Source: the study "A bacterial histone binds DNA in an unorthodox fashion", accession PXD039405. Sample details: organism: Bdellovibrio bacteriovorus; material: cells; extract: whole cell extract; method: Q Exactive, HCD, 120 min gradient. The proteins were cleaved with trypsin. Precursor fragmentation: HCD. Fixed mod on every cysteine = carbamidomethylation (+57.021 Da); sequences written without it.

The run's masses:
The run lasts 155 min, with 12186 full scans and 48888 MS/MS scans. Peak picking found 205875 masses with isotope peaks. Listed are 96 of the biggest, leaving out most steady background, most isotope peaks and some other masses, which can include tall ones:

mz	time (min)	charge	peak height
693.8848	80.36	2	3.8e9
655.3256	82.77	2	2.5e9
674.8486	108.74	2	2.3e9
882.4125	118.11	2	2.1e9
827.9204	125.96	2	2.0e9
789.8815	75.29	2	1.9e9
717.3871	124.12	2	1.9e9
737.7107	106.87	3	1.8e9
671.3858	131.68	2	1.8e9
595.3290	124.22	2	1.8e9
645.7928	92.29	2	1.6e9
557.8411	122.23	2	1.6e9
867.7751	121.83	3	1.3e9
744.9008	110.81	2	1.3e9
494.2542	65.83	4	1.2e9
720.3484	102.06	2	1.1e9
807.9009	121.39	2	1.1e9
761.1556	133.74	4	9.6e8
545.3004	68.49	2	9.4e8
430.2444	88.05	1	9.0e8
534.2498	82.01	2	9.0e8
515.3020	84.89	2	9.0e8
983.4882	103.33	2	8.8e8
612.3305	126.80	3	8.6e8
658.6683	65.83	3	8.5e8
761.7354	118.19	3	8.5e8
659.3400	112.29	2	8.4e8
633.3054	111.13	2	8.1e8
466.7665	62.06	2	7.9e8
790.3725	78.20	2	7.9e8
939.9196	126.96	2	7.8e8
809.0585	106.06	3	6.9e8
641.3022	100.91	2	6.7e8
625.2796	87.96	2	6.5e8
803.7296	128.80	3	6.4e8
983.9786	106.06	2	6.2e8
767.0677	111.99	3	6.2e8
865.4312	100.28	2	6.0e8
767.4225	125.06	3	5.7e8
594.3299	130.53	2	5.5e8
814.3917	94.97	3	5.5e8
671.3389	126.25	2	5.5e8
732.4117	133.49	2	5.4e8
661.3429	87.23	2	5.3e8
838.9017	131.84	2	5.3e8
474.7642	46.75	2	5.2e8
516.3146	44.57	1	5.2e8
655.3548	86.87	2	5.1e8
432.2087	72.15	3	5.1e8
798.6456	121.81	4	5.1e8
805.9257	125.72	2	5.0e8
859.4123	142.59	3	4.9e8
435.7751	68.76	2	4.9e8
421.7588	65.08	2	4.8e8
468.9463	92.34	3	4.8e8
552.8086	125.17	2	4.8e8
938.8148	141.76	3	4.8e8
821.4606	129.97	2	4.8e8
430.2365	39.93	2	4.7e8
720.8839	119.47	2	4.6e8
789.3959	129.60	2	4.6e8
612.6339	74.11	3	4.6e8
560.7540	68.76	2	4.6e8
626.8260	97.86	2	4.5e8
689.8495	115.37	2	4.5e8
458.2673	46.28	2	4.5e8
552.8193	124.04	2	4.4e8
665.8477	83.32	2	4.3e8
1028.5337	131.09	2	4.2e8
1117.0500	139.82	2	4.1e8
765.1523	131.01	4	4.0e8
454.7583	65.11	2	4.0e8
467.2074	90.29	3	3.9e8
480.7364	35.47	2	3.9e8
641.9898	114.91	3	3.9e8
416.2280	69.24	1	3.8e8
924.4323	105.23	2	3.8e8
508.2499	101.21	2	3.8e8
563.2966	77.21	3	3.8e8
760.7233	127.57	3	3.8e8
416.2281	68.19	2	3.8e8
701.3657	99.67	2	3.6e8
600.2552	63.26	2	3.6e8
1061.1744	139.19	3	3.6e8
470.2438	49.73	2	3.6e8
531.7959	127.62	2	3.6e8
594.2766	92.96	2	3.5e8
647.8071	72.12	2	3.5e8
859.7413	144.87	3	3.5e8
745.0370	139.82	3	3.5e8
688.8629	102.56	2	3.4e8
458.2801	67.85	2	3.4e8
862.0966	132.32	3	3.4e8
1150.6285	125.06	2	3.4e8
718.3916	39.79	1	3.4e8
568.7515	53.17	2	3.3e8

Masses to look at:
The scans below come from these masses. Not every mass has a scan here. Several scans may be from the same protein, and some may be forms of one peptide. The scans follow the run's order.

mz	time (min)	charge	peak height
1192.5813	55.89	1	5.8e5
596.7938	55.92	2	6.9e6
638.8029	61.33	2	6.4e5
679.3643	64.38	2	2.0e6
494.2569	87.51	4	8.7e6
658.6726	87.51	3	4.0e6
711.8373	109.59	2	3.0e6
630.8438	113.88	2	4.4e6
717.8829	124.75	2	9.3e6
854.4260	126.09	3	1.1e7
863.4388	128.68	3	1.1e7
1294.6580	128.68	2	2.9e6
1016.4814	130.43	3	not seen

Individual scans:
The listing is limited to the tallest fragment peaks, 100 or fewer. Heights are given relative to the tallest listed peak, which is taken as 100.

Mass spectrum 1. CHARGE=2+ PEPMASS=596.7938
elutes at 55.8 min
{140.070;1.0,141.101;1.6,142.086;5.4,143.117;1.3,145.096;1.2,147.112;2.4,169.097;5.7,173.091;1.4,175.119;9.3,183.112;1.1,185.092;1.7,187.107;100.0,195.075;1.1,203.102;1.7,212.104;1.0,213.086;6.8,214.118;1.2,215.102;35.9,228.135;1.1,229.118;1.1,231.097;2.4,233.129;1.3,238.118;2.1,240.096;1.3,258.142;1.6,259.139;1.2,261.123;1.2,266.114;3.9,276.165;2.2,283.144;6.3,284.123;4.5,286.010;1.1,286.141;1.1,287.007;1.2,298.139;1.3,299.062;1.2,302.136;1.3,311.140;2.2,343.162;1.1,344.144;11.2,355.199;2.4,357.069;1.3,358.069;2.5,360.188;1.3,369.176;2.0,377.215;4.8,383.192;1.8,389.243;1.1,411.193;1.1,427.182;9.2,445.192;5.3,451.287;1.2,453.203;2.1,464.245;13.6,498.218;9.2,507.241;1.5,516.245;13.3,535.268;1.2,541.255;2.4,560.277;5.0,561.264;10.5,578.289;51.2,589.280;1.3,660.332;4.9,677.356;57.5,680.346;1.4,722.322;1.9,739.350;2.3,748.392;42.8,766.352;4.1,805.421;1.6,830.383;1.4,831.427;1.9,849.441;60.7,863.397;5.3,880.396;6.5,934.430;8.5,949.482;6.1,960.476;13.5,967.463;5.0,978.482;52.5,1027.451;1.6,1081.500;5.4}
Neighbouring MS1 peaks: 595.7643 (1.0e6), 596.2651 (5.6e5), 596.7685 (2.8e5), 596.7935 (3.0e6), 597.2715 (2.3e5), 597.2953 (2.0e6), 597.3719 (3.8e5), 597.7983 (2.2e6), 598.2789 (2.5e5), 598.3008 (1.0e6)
Call: DVETAVNSTTR
Confidence: firm
Lower-ranked matches: none close
From: Dihydroorotase (pyrC, Q6MJT0)
Peak labels:
mz,ion
175.119,y1
276.165,y2
377.215,y3
464.245,y4
578.289,y5
677.356,y6
748.392,y7
849.441,y8
978.482,y9
215.102,b2
344.144,b3
445.192,b4
259.139,y2-NH3
360.188,y3-NH3
560.277,y5-H2O
561.264,y5-NH3
660.332,y6-NH3
831.427,y8-H2O
960.476,y9-H2O
427.182,b4-H2O
498.218,b5-H2O
187.107,a2
145.096,TA-CO internal
173.091,TA internal
185.092,TT-H2O internal
203.102,TT internal
213.086,ET-H2O internal
214.118,VN internal
229.118,VE internal
231.097,ET internal
284.123,ETA-H2O internal
302.136,ETA internal

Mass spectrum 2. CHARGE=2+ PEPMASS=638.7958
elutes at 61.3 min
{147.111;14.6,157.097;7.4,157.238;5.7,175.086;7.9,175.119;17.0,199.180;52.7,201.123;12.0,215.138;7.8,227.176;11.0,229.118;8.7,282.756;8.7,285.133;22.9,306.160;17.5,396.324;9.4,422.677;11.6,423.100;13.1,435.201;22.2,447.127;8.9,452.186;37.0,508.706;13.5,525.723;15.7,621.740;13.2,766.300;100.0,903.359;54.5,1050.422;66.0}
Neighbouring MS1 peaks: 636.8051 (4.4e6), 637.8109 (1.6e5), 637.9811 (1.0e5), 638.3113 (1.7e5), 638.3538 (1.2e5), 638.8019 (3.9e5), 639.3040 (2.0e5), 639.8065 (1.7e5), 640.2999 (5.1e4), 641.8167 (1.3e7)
Call: IIFHSEDEMR
Confidence: good
Lower-ranked matches: none close
From: Dihydroorotase (pyrC, Q6MJT0)
Peak labels:
mz,ion
175.119,y1
306.160,y2
435.201,y3
766.300,y6
903.359,y7
452.186,y7++
1050.422,y8
525.723,y8++
227.176,b2
199.180,a2
285.133,FH internal

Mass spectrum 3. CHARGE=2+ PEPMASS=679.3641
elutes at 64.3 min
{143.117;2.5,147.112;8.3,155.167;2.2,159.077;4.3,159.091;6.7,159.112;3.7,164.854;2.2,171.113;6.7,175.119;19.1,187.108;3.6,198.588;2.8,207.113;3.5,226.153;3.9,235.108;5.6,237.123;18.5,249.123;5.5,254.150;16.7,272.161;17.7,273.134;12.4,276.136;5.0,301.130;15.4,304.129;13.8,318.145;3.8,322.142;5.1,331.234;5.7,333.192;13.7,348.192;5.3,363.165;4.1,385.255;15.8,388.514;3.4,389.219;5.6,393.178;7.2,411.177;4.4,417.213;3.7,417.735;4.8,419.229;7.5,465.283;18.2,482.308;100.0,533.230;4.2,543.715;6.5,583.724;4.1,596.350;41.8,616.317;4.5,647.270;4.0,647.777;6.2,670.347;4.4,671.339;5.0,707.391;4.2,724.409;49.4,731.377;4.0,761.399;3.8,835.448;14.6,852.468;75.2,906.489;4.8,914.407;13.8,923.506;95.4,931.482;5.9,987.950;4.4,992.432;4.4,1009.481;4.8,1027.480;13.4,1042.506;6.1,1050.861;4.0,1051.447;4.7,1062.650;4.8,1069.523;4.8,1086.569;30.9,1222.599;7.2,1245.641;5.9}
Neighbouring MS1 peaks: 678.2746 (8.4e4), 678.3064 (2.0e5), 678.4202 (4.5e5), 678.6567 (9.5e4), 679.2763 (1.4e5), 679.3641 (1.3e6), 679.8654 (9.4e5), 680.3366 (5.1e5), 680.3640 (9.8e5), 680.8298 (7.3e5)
Call: LGTYAQQNPPIR
Confidence: firm
Lower-ranked matches: none close
From: Dihydroorotase (pyrC, Q6MJT0)
Peak labels:
mz,ion
175.119,y1
385.255,y3
482.308,y4
596.350,y5
724.409,y6
852.468,y7
923.506,y8
1086.569,y9
171.113,b2
272.161,b3
465.283,y4-NH3
835.448,y7-NH3
254.150,b3-H2O
417.213,b4-H2O
143.117,a2
159.077,GT internal
207.113,YA-CO internal
235.108,YA internal
304.129,GTY-H2O internal
322.142,GTY internal
363.165,YAQ internal
393.178,GTYA internal

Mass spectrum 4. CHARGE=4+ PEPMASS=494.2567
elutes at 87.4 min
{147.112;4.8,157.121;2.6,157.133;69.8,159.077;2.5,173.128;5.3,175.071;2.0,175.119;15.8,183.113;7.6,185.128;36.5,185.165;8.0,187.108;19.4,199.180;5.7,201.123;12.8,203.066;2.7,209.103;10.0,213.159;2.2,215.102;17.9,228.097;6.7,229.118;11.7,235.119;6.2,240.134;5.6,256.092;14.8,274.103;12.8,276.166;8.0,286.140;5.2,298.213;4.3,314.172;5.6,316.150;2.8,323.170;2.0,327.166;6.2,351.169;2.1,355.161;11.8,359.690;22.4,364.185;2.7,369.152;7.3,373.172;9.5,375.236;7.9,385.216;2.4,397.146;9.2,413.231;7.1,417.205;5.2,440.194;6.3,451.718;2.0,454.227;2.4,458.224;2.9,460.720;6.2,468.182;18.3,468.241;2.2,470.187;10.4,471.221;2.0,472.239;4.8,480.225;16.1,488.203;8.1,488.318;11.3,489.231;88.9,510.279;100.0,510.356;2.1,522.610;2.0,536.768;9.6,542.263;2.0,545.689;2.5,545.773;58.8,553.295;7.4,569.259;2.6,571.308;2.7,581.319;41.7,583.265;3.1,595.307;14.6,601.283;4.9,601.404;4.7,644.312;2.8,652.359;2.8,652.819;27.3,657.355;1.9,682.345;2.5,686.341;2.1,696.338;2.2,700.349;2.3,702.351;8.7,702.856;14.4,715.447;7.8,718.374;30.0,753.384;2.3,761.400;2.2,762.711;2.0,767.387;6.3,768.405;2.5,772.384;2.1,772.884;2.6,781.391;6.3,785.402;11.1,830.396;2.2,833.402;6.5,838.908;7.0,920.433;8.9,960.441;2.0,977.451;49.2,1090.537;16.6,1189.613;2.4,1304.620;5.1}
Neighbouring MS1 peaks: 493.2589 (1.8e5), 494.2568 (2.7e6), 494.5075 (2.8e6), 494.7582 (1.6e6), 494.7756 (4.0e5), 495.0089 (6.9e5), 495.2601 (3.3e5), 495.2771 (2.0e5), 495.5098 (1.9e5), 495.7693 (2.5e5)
Call: ALLDGTVDVIGSDHAPHTR
Confidence: firm
Lower-ranked matches: none close
From: Dihydroorotase (pyrC, Q6MJT0)
Peak labels:
mz,ion
175.119,y1
276.166,y2
413.231,y3
510.279,y4
581.319,y5
718.374,y6
359.690,y6++
833.402,y7
417.205,y7++
920.433,y8
460.720,y8++
977.451,y9
489.231,y9++
1090.537,y10
545.773,y10++
364.185,y10+++
1189.613,y11
595.307,y11++
1304.620,y12
652.819,y12++
702.351,y13++
838.908,y16++
185.128,b2
298.213,b3
571.308,b6
785.402,b8
781.391,b16++
451.718,y8-H2O++
480.225,y9-H2O++
536.768,y10-H2O++
644.312,y12-NH3++
772.884,y15-NH3++
830.396,y16-NH3++
553.295,b6-H2O
652.359,b7-H2O
767.387,b8-H2O
772.384,b16-H2O++
157.133,a2
159.077,GT internal
173.128,TV-CO internal
183.113,TV-H2O internal
185.165,VI-CO internal
187.108,VD-CO internal
201.123,TV internal
209.103,HA internal
213.159,VI internal
215.102,VD internal
229.118,LD internal
235.119,PH internal
286.140,LDG internal
314.172,VDV internal
316.150,TVD internal
373.172,DGTV internal
397.146,GSDH internal
702.856,y13++ isotope
Likely also present: DSANIISIR (2+, m/z 494.77): b2 203.066, b3 274.103, y3 375.236, y4 488.318, y5 601.404, y6 715.447

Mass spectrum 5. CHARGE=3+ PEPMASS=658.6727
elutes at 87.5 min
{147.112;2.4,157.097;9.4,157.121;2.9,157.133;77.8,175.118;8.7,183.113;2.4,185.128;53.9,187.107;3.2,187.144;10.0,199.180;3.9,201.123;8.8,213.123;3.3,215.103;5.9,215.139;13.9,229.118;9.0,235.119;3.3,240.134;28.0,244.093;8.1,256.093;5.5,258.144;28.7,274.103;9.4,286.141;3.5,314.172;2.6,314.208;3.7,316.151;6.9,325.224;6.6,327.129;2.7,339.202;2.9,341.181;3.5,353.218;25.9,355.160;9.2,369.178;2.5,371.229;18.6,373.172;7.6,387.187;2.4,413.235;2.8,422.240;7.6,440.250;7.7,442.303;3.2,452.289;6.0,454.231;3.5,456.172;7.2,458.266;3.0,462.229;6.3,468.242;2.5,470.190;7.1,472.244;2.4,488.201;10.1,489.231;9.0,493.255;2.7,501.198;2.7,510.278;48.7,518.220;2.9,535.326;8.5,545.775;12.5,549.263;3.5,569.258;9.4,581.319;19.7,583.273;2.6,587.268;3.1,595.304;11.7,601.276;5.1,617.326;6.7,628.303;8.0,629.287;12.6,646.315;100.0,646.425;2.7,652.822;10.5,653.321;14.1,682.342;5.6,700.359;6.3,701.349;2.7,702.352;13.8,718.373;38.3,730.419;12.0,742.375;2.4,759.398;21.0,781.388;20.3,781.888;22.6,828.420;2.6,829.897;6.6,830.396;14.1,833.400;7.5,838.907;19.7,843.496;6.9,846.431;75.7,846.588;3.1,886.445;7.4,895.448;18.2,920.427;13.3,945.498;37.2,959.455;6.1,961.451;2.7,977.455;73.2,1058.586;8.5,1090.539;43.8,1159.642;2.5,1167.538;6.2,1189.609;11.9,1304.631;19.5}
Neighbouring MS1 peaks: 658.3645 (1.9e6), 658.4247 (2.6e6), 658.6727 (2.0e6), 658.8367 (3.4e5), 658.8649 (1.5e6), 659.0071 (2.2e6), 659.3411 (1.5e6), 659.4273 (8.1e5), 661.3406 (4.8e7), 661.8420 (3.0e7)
Same neutral mass as scan 4, in a different charge state and at about the same time. Shared peaks include that scan's y10, y10++, y11, y11++, y12, y12++, y13++ and y16++.
Call: ALLDGTVDVIGSDHAPHTR
Confidence: firm
Lower-ranked matches: none close
From: Dihydroorotase (pyrC, Q6MJT0)
Peak labels:
mz,ion
175.118,y1
510.278,y4
581.319,y5
718.373,y6
833.400,y7
920.427,y8
977.455,y9
489.231,y9++
1090.539,y10
545.775,y10++
1189.609,y11
595.304,y11++
1304.631,y12
652.822,y12++
702.352,y13++
838.907,y16++
895.448,y17++
185.128,b2
413.235,b4
781.388,b16++
493.255,y4-NH3
700.359,y6-H2O
701.349,y6-NH3
959.455,y9-H2O
829.897,y16-H2O++
830.396,y16-NH3++
886.445,y17-H2O++
157.133,a2
183.113,TV-H2O internal
187.107,VD-CO internal
201.123,TV internal
215.103,VD internal
229.118,LD internal
235.119,PH internal
240.134,GTV-H2O internal
256.093,DGT-H2O internal
258.144,GTV internal
274.103,DGT internal
286.141,LDG internal
314.172,VDV internal
316.151,TVD internal
373.172,DGTV internal
387.187,LDGT internal
653.321,y12++ isotope
781.888,b16++ isotope

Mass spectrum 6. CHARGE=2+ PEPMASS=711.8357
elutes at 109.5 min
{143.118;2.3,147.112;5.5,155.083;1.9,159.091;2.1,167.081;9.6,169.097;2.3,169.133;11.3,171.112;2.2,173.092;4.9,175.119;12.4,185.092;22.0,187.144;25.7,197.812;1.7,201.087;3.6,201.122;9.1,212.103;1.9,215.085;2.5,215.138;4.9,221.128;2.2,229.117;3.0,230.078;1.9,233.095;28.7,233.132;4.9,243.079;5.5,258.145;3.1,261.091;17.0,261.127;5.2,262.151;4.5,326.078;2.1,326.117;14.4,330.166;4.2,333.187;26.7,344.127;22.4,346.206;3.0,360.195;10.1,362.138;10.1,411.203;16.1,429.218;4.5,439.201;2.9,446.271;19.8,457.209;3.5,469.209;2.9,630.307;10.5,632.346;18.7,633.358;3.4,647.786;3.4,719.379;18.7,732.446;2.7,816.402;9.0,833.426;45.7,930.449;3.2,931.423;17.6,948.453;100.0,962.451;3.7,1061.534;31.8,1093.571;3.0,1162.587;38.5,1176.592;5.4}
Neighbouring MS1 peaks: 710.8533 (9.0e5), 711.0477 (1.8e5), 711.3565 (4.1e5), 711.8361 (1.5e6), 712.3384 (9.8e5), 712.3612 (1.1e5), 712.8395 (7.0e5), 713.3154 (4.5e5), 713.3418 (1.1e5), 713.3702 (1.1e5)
Call: EMTIDNSWIASR
Confidence: firm
Lower-ranked matches: none close
From: Dihydroorotase (pyrC, Q6MJT0)
Peak labels:
mz,ion
175.119,y1
262.151,y2
333.187,y3
446.271,y4
632.346,y5
719.379,y6
360.195,y6++
833.426,y7
948.453,y8
1061.534,y9
1162.587,y10
261.091,b2
362.138,b3
816.402,y7-NH3
930.449,y8-H2O
931.423,y8-NH3
243.079,b2-H2O
344.127,b3-H2O
457.209,b4-H2O
233.095,a2
187.144,TI-CO internal
201.122,ID-CO internal
215.138,TI internal
229.117,ID internal
230.078,DN internal
330.166,TID internal
159.091,immonium W

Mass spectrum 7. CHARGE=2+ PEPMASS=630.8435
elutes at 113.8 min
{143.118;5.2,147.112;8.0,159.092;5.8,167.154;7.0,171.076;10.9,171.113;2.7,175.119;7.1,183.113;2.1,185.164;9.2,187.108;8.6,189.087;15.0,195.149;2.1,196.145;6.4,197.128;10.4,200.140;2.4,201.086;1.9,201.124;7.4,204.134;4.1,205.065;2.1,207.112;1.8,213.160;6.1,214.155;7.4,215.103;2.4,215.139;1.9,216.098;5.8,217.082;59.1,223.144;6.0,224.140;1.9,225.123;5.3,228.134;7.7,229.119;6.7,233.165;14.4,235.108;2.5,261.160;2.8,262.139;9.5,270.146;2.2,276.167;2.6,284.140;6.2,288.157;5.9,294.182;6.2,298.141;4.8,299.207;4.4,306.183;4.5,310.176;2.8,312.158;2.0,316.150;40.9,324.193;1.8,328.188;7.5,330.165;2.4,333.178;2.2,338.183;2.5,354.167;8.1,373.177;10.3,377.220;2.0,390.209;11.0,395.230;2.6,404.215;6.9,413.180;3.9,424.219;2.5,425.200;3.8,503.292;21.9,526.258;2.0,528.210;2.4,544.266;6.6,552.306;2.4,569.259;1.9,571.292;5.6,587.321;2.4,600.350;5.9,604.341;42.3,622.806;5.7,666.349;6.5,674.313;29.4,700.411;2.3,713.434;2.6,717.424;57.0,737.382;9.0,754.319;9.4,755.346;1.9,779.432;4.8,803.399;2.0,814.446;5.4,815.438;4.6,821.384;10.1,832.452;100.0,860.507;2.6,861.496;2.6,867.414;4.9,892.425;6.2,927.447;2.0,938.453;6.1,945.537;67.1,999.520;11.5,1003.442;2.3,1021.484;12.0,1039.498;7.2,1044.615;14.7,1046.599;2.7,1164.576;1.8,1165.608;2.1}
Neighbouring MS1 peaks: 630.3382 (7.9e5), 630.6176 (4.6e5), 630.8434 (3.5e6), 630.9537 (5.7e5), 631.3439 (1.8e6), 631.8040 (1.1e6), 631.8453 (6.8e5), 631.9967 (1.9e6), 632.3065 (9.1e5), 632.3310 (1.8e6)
Call: TDVLDLTINTR
Confidence: firm
Lower-ranked matches: none close
From: Membrane protein insertase YidC (yidC, P65625, Escherichia coli)
Peak labels:
mz,ion
175.119,y1
276.167,y2
390.209,y3
503.292,y4
604.341,y5
717.424,y6
832.452,y7
945.537,y8
217.082,b2
316.150,b3
544.266,b5
814.446,y7-H2O
298.141,b3-H2O
189.087,a2
288.157,a3
185.164,VL-CO internal
187.108,DV-CO internal
197.128,LT-H2O internal
200.140,IN-CO internal
201.124,LD-CO internal
213.160,VL internal
215.103,DV internal
215.139,LT internal
216.098,NT internal
228.134,IN internal
229.119,LD internal
312.158,DLT-H2O internal
328.188,DVL internal
330.165,DLT internal

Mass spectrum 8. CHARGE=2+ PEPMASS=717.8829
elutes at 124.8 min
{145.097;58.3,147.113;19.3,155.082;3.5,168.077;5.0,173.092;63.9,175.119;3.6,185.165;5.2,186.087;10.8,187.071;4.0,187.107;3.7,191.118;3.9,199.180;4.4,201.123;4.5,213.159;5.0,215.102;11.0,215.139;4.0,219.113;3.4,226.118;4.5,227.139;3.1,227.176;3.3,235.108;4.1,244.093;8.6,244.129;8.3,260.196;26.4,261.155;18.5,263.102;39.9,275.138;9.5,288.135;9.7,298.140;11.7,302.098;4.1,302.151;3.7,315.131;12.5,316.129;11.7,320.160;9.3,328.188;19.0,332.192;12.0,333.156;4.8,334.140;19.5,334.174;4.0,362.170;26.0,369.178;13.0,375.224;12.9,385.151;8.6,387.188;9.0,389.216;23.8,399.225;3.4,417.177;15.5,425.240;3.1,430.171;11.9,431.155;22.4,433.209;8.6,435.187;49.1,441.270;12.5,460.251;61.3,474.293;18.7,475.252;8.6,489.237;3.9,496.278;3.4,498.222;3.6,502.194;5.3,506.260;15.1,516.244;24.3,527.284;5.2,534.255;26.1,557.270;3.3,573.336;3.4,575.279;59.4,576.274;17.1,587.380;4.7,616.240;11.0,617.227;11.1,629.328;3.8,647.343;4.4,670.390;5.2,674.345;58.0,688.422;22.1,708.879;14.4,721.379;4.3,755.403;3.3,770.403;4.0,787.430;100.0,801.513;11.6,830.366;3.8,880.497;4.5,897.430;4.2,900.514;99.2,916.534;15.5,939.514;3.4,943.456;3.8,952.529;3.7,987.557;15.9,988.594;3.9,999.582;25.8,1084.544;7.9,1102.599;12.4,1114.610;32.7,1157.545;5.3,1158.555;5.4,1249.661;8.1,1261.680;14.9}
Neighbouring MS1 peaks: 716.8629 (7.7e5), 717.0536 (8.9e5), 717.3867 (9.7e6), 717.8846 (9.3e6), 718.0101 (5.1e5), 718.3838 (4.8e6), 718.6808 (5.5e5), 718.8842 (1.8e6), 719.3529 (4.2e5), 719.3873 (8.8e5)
Call: QGFDADITIVDLK
Confidence: good
Lower-ranked matches: none close
From: Dihydroorotase (pyrC, Q6MJT0)
Peak labels:
mz,ion
147.113,y1
260.196,y2
375.224,y3
474.293,y4
587.380,y5
688.422,y6
801.513,y7
916.534,y8
987.557,y9
1102.599,y10
1249.661,y11
186.087,b2
333.156,b3
168.077,b2-H2O
316.129,b3-NH3
430.171,b4-H2O
431.155,b4-NH3
502.194,b5-NH3
616.240,b6-H2O
617.227,b6-NH3
830.366,b8-H2O
943.456,b9-H2O
1157.545,b11-H2O
708.879,prec-H2O++
1158.555,b11-H2O isotope
Likely also present: TAFDVILVDAGANK (2+, m/z 717.39): b2 173.092, y2 261.155, b3 320.160, y3 332.192, y4 389.216, b4 435.187, y5 460.251, b5 534.255, y6 575.279, b6 647.343, y7 674.345, y8 787.430, y9 900.514, y10 999.582, y11 1114.610, y12 1261.680

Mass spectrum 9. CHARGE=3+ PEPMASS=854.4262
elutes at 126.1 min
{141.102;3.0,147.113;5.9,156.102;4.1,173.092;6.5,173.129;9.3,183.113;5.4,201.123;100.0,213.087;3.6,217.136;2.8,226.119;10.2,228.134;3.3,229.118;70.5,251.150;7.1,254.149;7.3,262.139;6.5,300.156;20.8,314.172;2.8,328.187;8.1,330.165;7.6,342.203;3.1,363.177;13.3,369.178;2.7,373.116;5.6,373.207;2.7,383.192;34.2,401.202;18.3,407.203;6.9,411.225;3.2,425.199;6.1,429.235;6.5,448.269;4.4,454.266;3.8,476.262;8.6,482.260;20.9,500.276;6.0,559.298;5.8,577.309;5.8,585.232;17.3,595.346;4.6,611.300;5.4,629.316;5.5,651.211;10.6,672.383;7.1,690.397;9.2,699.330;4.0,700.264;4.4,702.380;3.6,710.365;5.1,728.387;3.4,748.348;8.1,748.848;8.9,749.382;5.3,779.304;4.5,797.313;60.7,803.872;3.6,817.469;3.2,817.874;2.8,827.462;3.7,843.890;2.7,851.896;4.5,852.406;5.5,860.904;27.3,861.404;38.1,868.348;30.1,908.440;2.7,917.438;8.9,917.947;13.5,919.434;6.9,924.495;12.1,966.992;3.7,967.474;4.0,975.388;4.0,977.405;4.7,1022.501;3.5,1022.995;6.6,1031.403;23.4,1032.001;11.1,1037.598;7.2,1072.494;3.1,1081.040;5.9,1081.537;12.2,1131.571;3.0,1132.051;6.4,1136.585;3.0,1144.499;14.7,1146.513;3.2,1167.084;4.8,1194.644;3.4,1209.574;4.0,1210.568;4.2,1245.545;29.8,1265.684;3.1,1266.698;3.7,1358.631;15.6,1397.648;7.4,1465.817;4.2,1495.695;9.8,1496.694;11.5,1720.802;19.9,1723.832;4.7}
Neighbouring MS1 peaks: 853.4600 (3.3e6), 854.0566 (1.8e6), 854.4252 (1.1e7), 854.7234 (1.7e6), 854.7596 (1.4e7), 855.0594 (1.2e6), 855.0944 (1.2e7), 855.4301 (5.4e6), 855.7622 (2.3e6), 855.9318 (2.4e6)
Call: DIATVEVLPQHLTLYAPDCYDK
Confidence: firm
Lower-ranked matches: none close
From: Dihydroorotase (pyrC, Q6MJT0)
Peak labels:
mz,ion
147.113,y1
262.139,y2
425.199,y3
585.232,y4
700.264,y5
797.313,y6
868.348,y7
1031.403,y8
1144.499,y9
1245.545,y10
1358.631,y11
1495.695,y12
748.348,y12++
1720.802,y14
860.904,y14++
917.438,y15++
966.992,y16++
1081.040,y18++
1131.571,y19++
1167.084,y20++
229.118,b2
300.156,b3
401.202,b4
500.276,b5
629.316,b6
728.387,b7
779.304,y6-H2O
803.872,y13-NH3++
851.896,y14-H2O++
852.406,y14-NH3++
908.440,y15-H2O++
1022.501,y17-H2O++
1022.995,y17-NH3++
383.192,b4-H2O
482.260,b5-H2O
611.300,b6-H2O
710.365,b7-H2O
201.123,a2
373.207,a4
173.092,AT internal
213.087,PD internal
226.119,PQ internal
251.150,HL internal
328.187,VEV internal
330.165,TVE internal
342.203,EVL internal
363.177,PQH internal
373.116,PDC internal
429.235,TVEV internal
476.262,LPQH internal
577.309,PQHLT internal
651.211,PDCYD internal
690.397,PQHLTL internal
748.848,y12++ isotope
861.404,y14++ isotope
917.947,y15++ isotope
1081.537,y18++ isotope
1496.694,y12 isotope

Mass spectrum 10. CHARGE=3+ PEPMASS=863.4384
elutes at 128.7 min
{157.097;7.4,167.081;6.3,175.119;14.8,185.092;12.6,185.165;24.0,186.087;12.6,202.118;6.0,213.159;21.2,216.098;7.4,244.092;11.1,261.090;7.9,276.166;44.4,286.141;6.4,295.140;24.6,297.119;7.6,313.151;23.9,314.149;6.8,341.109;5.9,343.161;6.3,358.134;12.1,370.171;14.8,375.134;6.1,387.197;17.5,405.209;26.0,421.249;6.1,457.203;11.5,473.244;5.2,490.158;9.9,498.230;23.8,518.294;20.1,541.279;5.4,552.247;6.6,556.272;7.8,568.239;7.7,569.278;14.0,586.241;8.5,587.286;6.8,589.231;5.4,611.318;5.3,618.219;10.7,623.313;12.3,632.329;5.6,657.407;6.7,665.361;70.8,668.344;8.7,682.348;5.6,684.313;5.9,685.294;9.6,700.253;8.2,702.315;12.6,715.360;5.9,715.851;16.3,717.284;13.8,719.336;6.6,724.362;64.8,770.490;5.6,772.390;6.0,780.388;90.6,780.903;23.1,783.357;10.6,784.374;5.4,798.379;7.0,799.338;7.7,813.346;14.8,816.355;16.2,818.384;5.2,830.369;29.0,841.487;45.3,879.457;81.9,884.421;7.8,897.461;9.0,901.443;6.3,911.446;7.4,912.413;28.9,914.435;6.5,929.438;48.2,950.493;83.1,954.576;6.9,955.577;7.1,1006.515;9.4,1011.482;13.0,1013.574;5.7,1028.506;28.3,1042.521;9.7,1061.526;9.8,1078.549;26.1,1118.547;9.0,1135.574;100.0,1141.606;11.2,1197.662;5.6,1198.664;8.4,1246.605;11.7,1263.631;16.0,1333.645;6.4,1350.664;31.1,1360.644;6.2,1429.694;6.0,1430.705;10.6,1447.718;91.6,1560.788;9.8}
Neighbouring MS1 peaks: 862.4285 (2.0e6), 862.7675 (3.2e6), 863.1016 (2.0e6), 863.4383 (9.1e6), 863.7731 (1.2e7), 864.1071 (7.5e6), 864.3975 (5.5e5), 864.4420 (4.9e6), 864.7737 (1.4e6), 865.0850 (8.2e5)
Call: LVMENDQVVLPSQGQAVDFLETR
Confidence: firm
Lower-ranked matches: none close
From: Dihydroorotase (pyrC, Q6MJT0)
Peak labels:
mz,ion
175.119,y1
276.166,y2
405.209,y3
518.294,y4
665.361,y5
780.388,y6
879.457,y7
950.493,y8
1078.549,y9
1135.574,y10
1263.631,y11
1350.664,y12
1447.718,y13
724.362,y13++
1560.788,y14
780.903,y14++
213.159,b2
473.244,b4
587.286,b5
702.315,b6
830.369,b7
929.438,b8
1028.506,b9
387.197,y3-H2O
1061.526,y9-NH3
1118.547,y10-NH3
1246.605,y11-NH3
623.313,y11-H2O++
1333.645,y12-NH3
1429.694,y13-H2O
715.360,y13-H2O++
715.851,y13-NH3++
772.390,y14-NH3++
569.278,b5-H2O
813.346,b7-NH3
912.413,b8-NH3
1011.482,b9-NH3
185.165,a2
901.443,a8
157.097,PS-CO internal
167.081,PS-H2O internal
185.092,PS internal
186.087,QG internal
216.098,SQ internal
244.092,EN internal
261.090,ME internal
286.141,AVD internal
295.140,PSQ-H2O internal
313.151,PSQ internal
343.161,DQV internal
358.134,NDQ internal
370.171,PSQG internal
375.134,MEN internal
457.203,NDQV internal
490.158,MEND internal
498.230,PSQGQ internal

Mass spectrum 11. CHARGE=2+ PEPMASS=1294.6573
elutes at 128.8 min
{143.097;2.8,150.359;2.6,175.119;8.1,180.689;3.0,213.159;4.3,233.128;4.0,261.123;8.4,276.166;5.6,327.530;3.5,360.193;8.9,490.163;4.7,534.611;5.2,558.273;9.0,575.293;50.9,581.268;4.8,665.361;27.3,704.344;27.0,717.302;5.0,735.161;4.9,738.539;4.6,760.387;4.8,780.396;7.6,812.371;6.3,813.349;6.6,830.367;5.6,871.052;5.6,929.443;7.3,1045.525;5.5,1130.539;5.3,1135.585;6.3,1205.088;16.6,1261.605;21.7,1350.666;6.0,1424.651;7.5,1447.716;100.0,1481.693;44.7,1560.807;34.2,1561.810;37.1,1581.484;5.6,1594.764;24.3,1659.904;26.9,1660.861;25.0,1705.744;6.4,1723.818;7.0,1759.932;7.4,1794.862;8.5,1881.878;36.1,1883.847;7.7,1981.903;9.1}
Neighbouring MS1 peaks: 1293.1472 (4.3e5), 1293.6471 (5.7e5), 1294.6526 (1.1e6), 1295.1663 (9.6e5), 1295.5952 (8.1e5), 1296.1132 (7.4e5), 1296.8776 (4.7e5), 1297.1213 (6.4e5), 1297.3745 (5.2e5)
The same neutral mass as scan 10, at another charge and at about the same time. Recurring here: that scan's y1, y2, y5, y6, y10, y12, y13 and y14.
Call: LVMENDQVVLPSQGQAVDFLETR
Confidence: firm
Lower-ranked matches: none close
From: Dihydroorotase (pyrC, Q6MJT0)
Peak labels:
mz,ion
175.119,y1
276.166,y2
665.361,y5
780.396,y6
1135.585,y10
1350.666,y12
1447.716,y13
1560.807,y14
213.159,b2
830.367,b7
929.443,b8
812.371,b7-H2O
813.349,b7-NH3
490.163,MEND internal
1561.810,y14 isotope

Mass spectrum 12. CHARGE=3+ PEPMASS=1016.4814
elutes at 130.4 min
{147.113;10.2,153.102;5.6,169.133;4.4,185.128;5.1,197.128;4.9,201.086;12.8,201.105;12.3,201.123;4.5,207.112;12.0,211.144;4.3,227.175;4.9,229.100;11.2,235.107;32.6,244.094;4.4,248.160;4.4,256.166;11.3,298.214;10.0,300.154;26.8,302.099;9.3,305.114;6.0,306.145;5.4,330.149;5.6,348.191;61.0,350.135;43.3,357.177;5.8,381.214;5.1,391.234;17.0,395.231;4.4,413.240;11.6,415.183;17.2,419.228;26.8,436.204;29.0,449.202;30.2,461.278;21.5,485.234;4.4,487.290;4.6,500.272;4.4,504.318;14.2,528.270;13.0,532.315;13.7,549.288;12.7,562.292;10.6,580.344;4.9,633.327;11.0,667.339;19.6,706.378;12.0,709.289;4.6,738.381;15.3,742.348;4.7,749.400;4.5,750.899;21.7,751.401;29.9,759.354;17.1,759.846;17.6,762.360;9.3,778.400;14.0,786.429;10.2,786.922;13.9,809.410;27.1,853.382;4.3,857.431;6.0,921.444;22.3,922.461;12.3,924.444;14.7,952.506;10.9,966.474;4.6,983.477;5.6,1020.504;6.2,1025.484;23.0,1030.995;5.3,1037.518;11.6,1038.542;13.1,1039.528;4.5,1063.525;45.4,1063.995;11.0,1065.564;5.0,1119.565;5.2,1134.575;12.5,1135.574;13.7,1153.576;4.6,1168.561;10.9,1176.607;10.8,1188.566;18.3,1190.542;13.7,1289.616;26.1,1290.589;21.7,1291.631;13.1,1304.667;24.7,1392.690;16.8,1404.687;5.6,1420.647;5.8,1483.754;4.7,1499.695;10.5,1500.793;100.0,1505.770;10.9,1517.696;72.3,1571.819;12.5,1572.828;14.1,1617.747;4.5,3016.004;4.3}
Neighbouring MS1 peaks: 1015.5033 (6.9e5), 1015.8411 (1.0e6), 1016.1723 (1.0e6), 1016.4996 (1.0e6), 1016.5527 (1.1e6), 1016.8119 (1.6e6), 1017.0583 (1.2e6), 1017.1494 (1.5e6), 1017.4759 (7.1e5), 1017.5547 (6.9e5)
Call: DAYVLAEGQNELQVPMTYTDAAGNTFTK
Confidence: firm
Lower-ranked matches: none close
From: Membrane protein insertase YidC (yidC, P65625, Escherichia coli)
Peak labels:
mz,ion
147.113,y1
248.160,y2
395.231,y3
667.339,y6
738.381,y7
809.410,y8
924.444,y9
1025.484,y10
1188.566,y11
1289.616,y12
1420.647,y13
1517.696,y14
759.354,y14++
350.135,b3
449.202,b4
562.292,b5
633.327,b6
762.360,b7
1190.542,b11
1499.695,y14-H2O
1291.631,y24-NH3++
330.149,PMT internal
357.177,NEL internal
413.240,VLAE internal
485.234,QNEL internal
709.289,PMTYTD internal

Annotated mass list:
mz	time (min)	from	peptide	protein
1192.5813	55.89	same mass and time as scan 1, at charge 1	DVETAVNSTTR	pyrC
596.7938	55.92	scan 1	DVETAVNSTTR	pyrC
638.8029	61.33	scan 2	IIFHSEDEMR	pyrC
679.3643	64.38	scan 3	LGTYAQQNPPIR	pyrC
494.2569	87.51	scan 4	ALLDGTVDVIGSDHAPHTR	pyrC
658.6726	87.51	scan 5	ALLDGTVDVIGSDHAPHTR	pyrC
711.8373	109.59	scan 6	EMTIDNSWIASR	pyrC
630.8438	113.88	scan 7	TDVLDLTINTR	yidC
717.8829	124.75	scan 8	QGFDADITIVDLK	pyrC
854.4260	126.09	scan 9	DIATVEVLPQHLTLYAPDCYDK	pyrC
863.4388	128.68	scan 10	LVMENDQVVLPSQGQAVDFLETR	pyrC
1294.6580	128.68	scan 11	LVMENDQVVLPSQGQAVDFLETR	pyrC
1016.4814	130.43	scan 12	DAYVLAEGQNELQVPMTYTDAAGNTFTK	yidC

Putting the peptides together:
- Scans 1, 2, 3, 4, 5, 6, 8, 9, 10 and 11: 8 peptides of Dihydroorotase (pyrC, Q6MJT0). These scans cover residues 185-194, 216-226, 257-290, 301-319, 379-391, 393-404 and 428-450 of its 451 residues.
- Scans 7 and 12: 2 peptides of Membrane protein insertase YidC (yidC, P65625, Escherichia coli). These scans cover residues 65-75 and 136-163 of its 548 residues.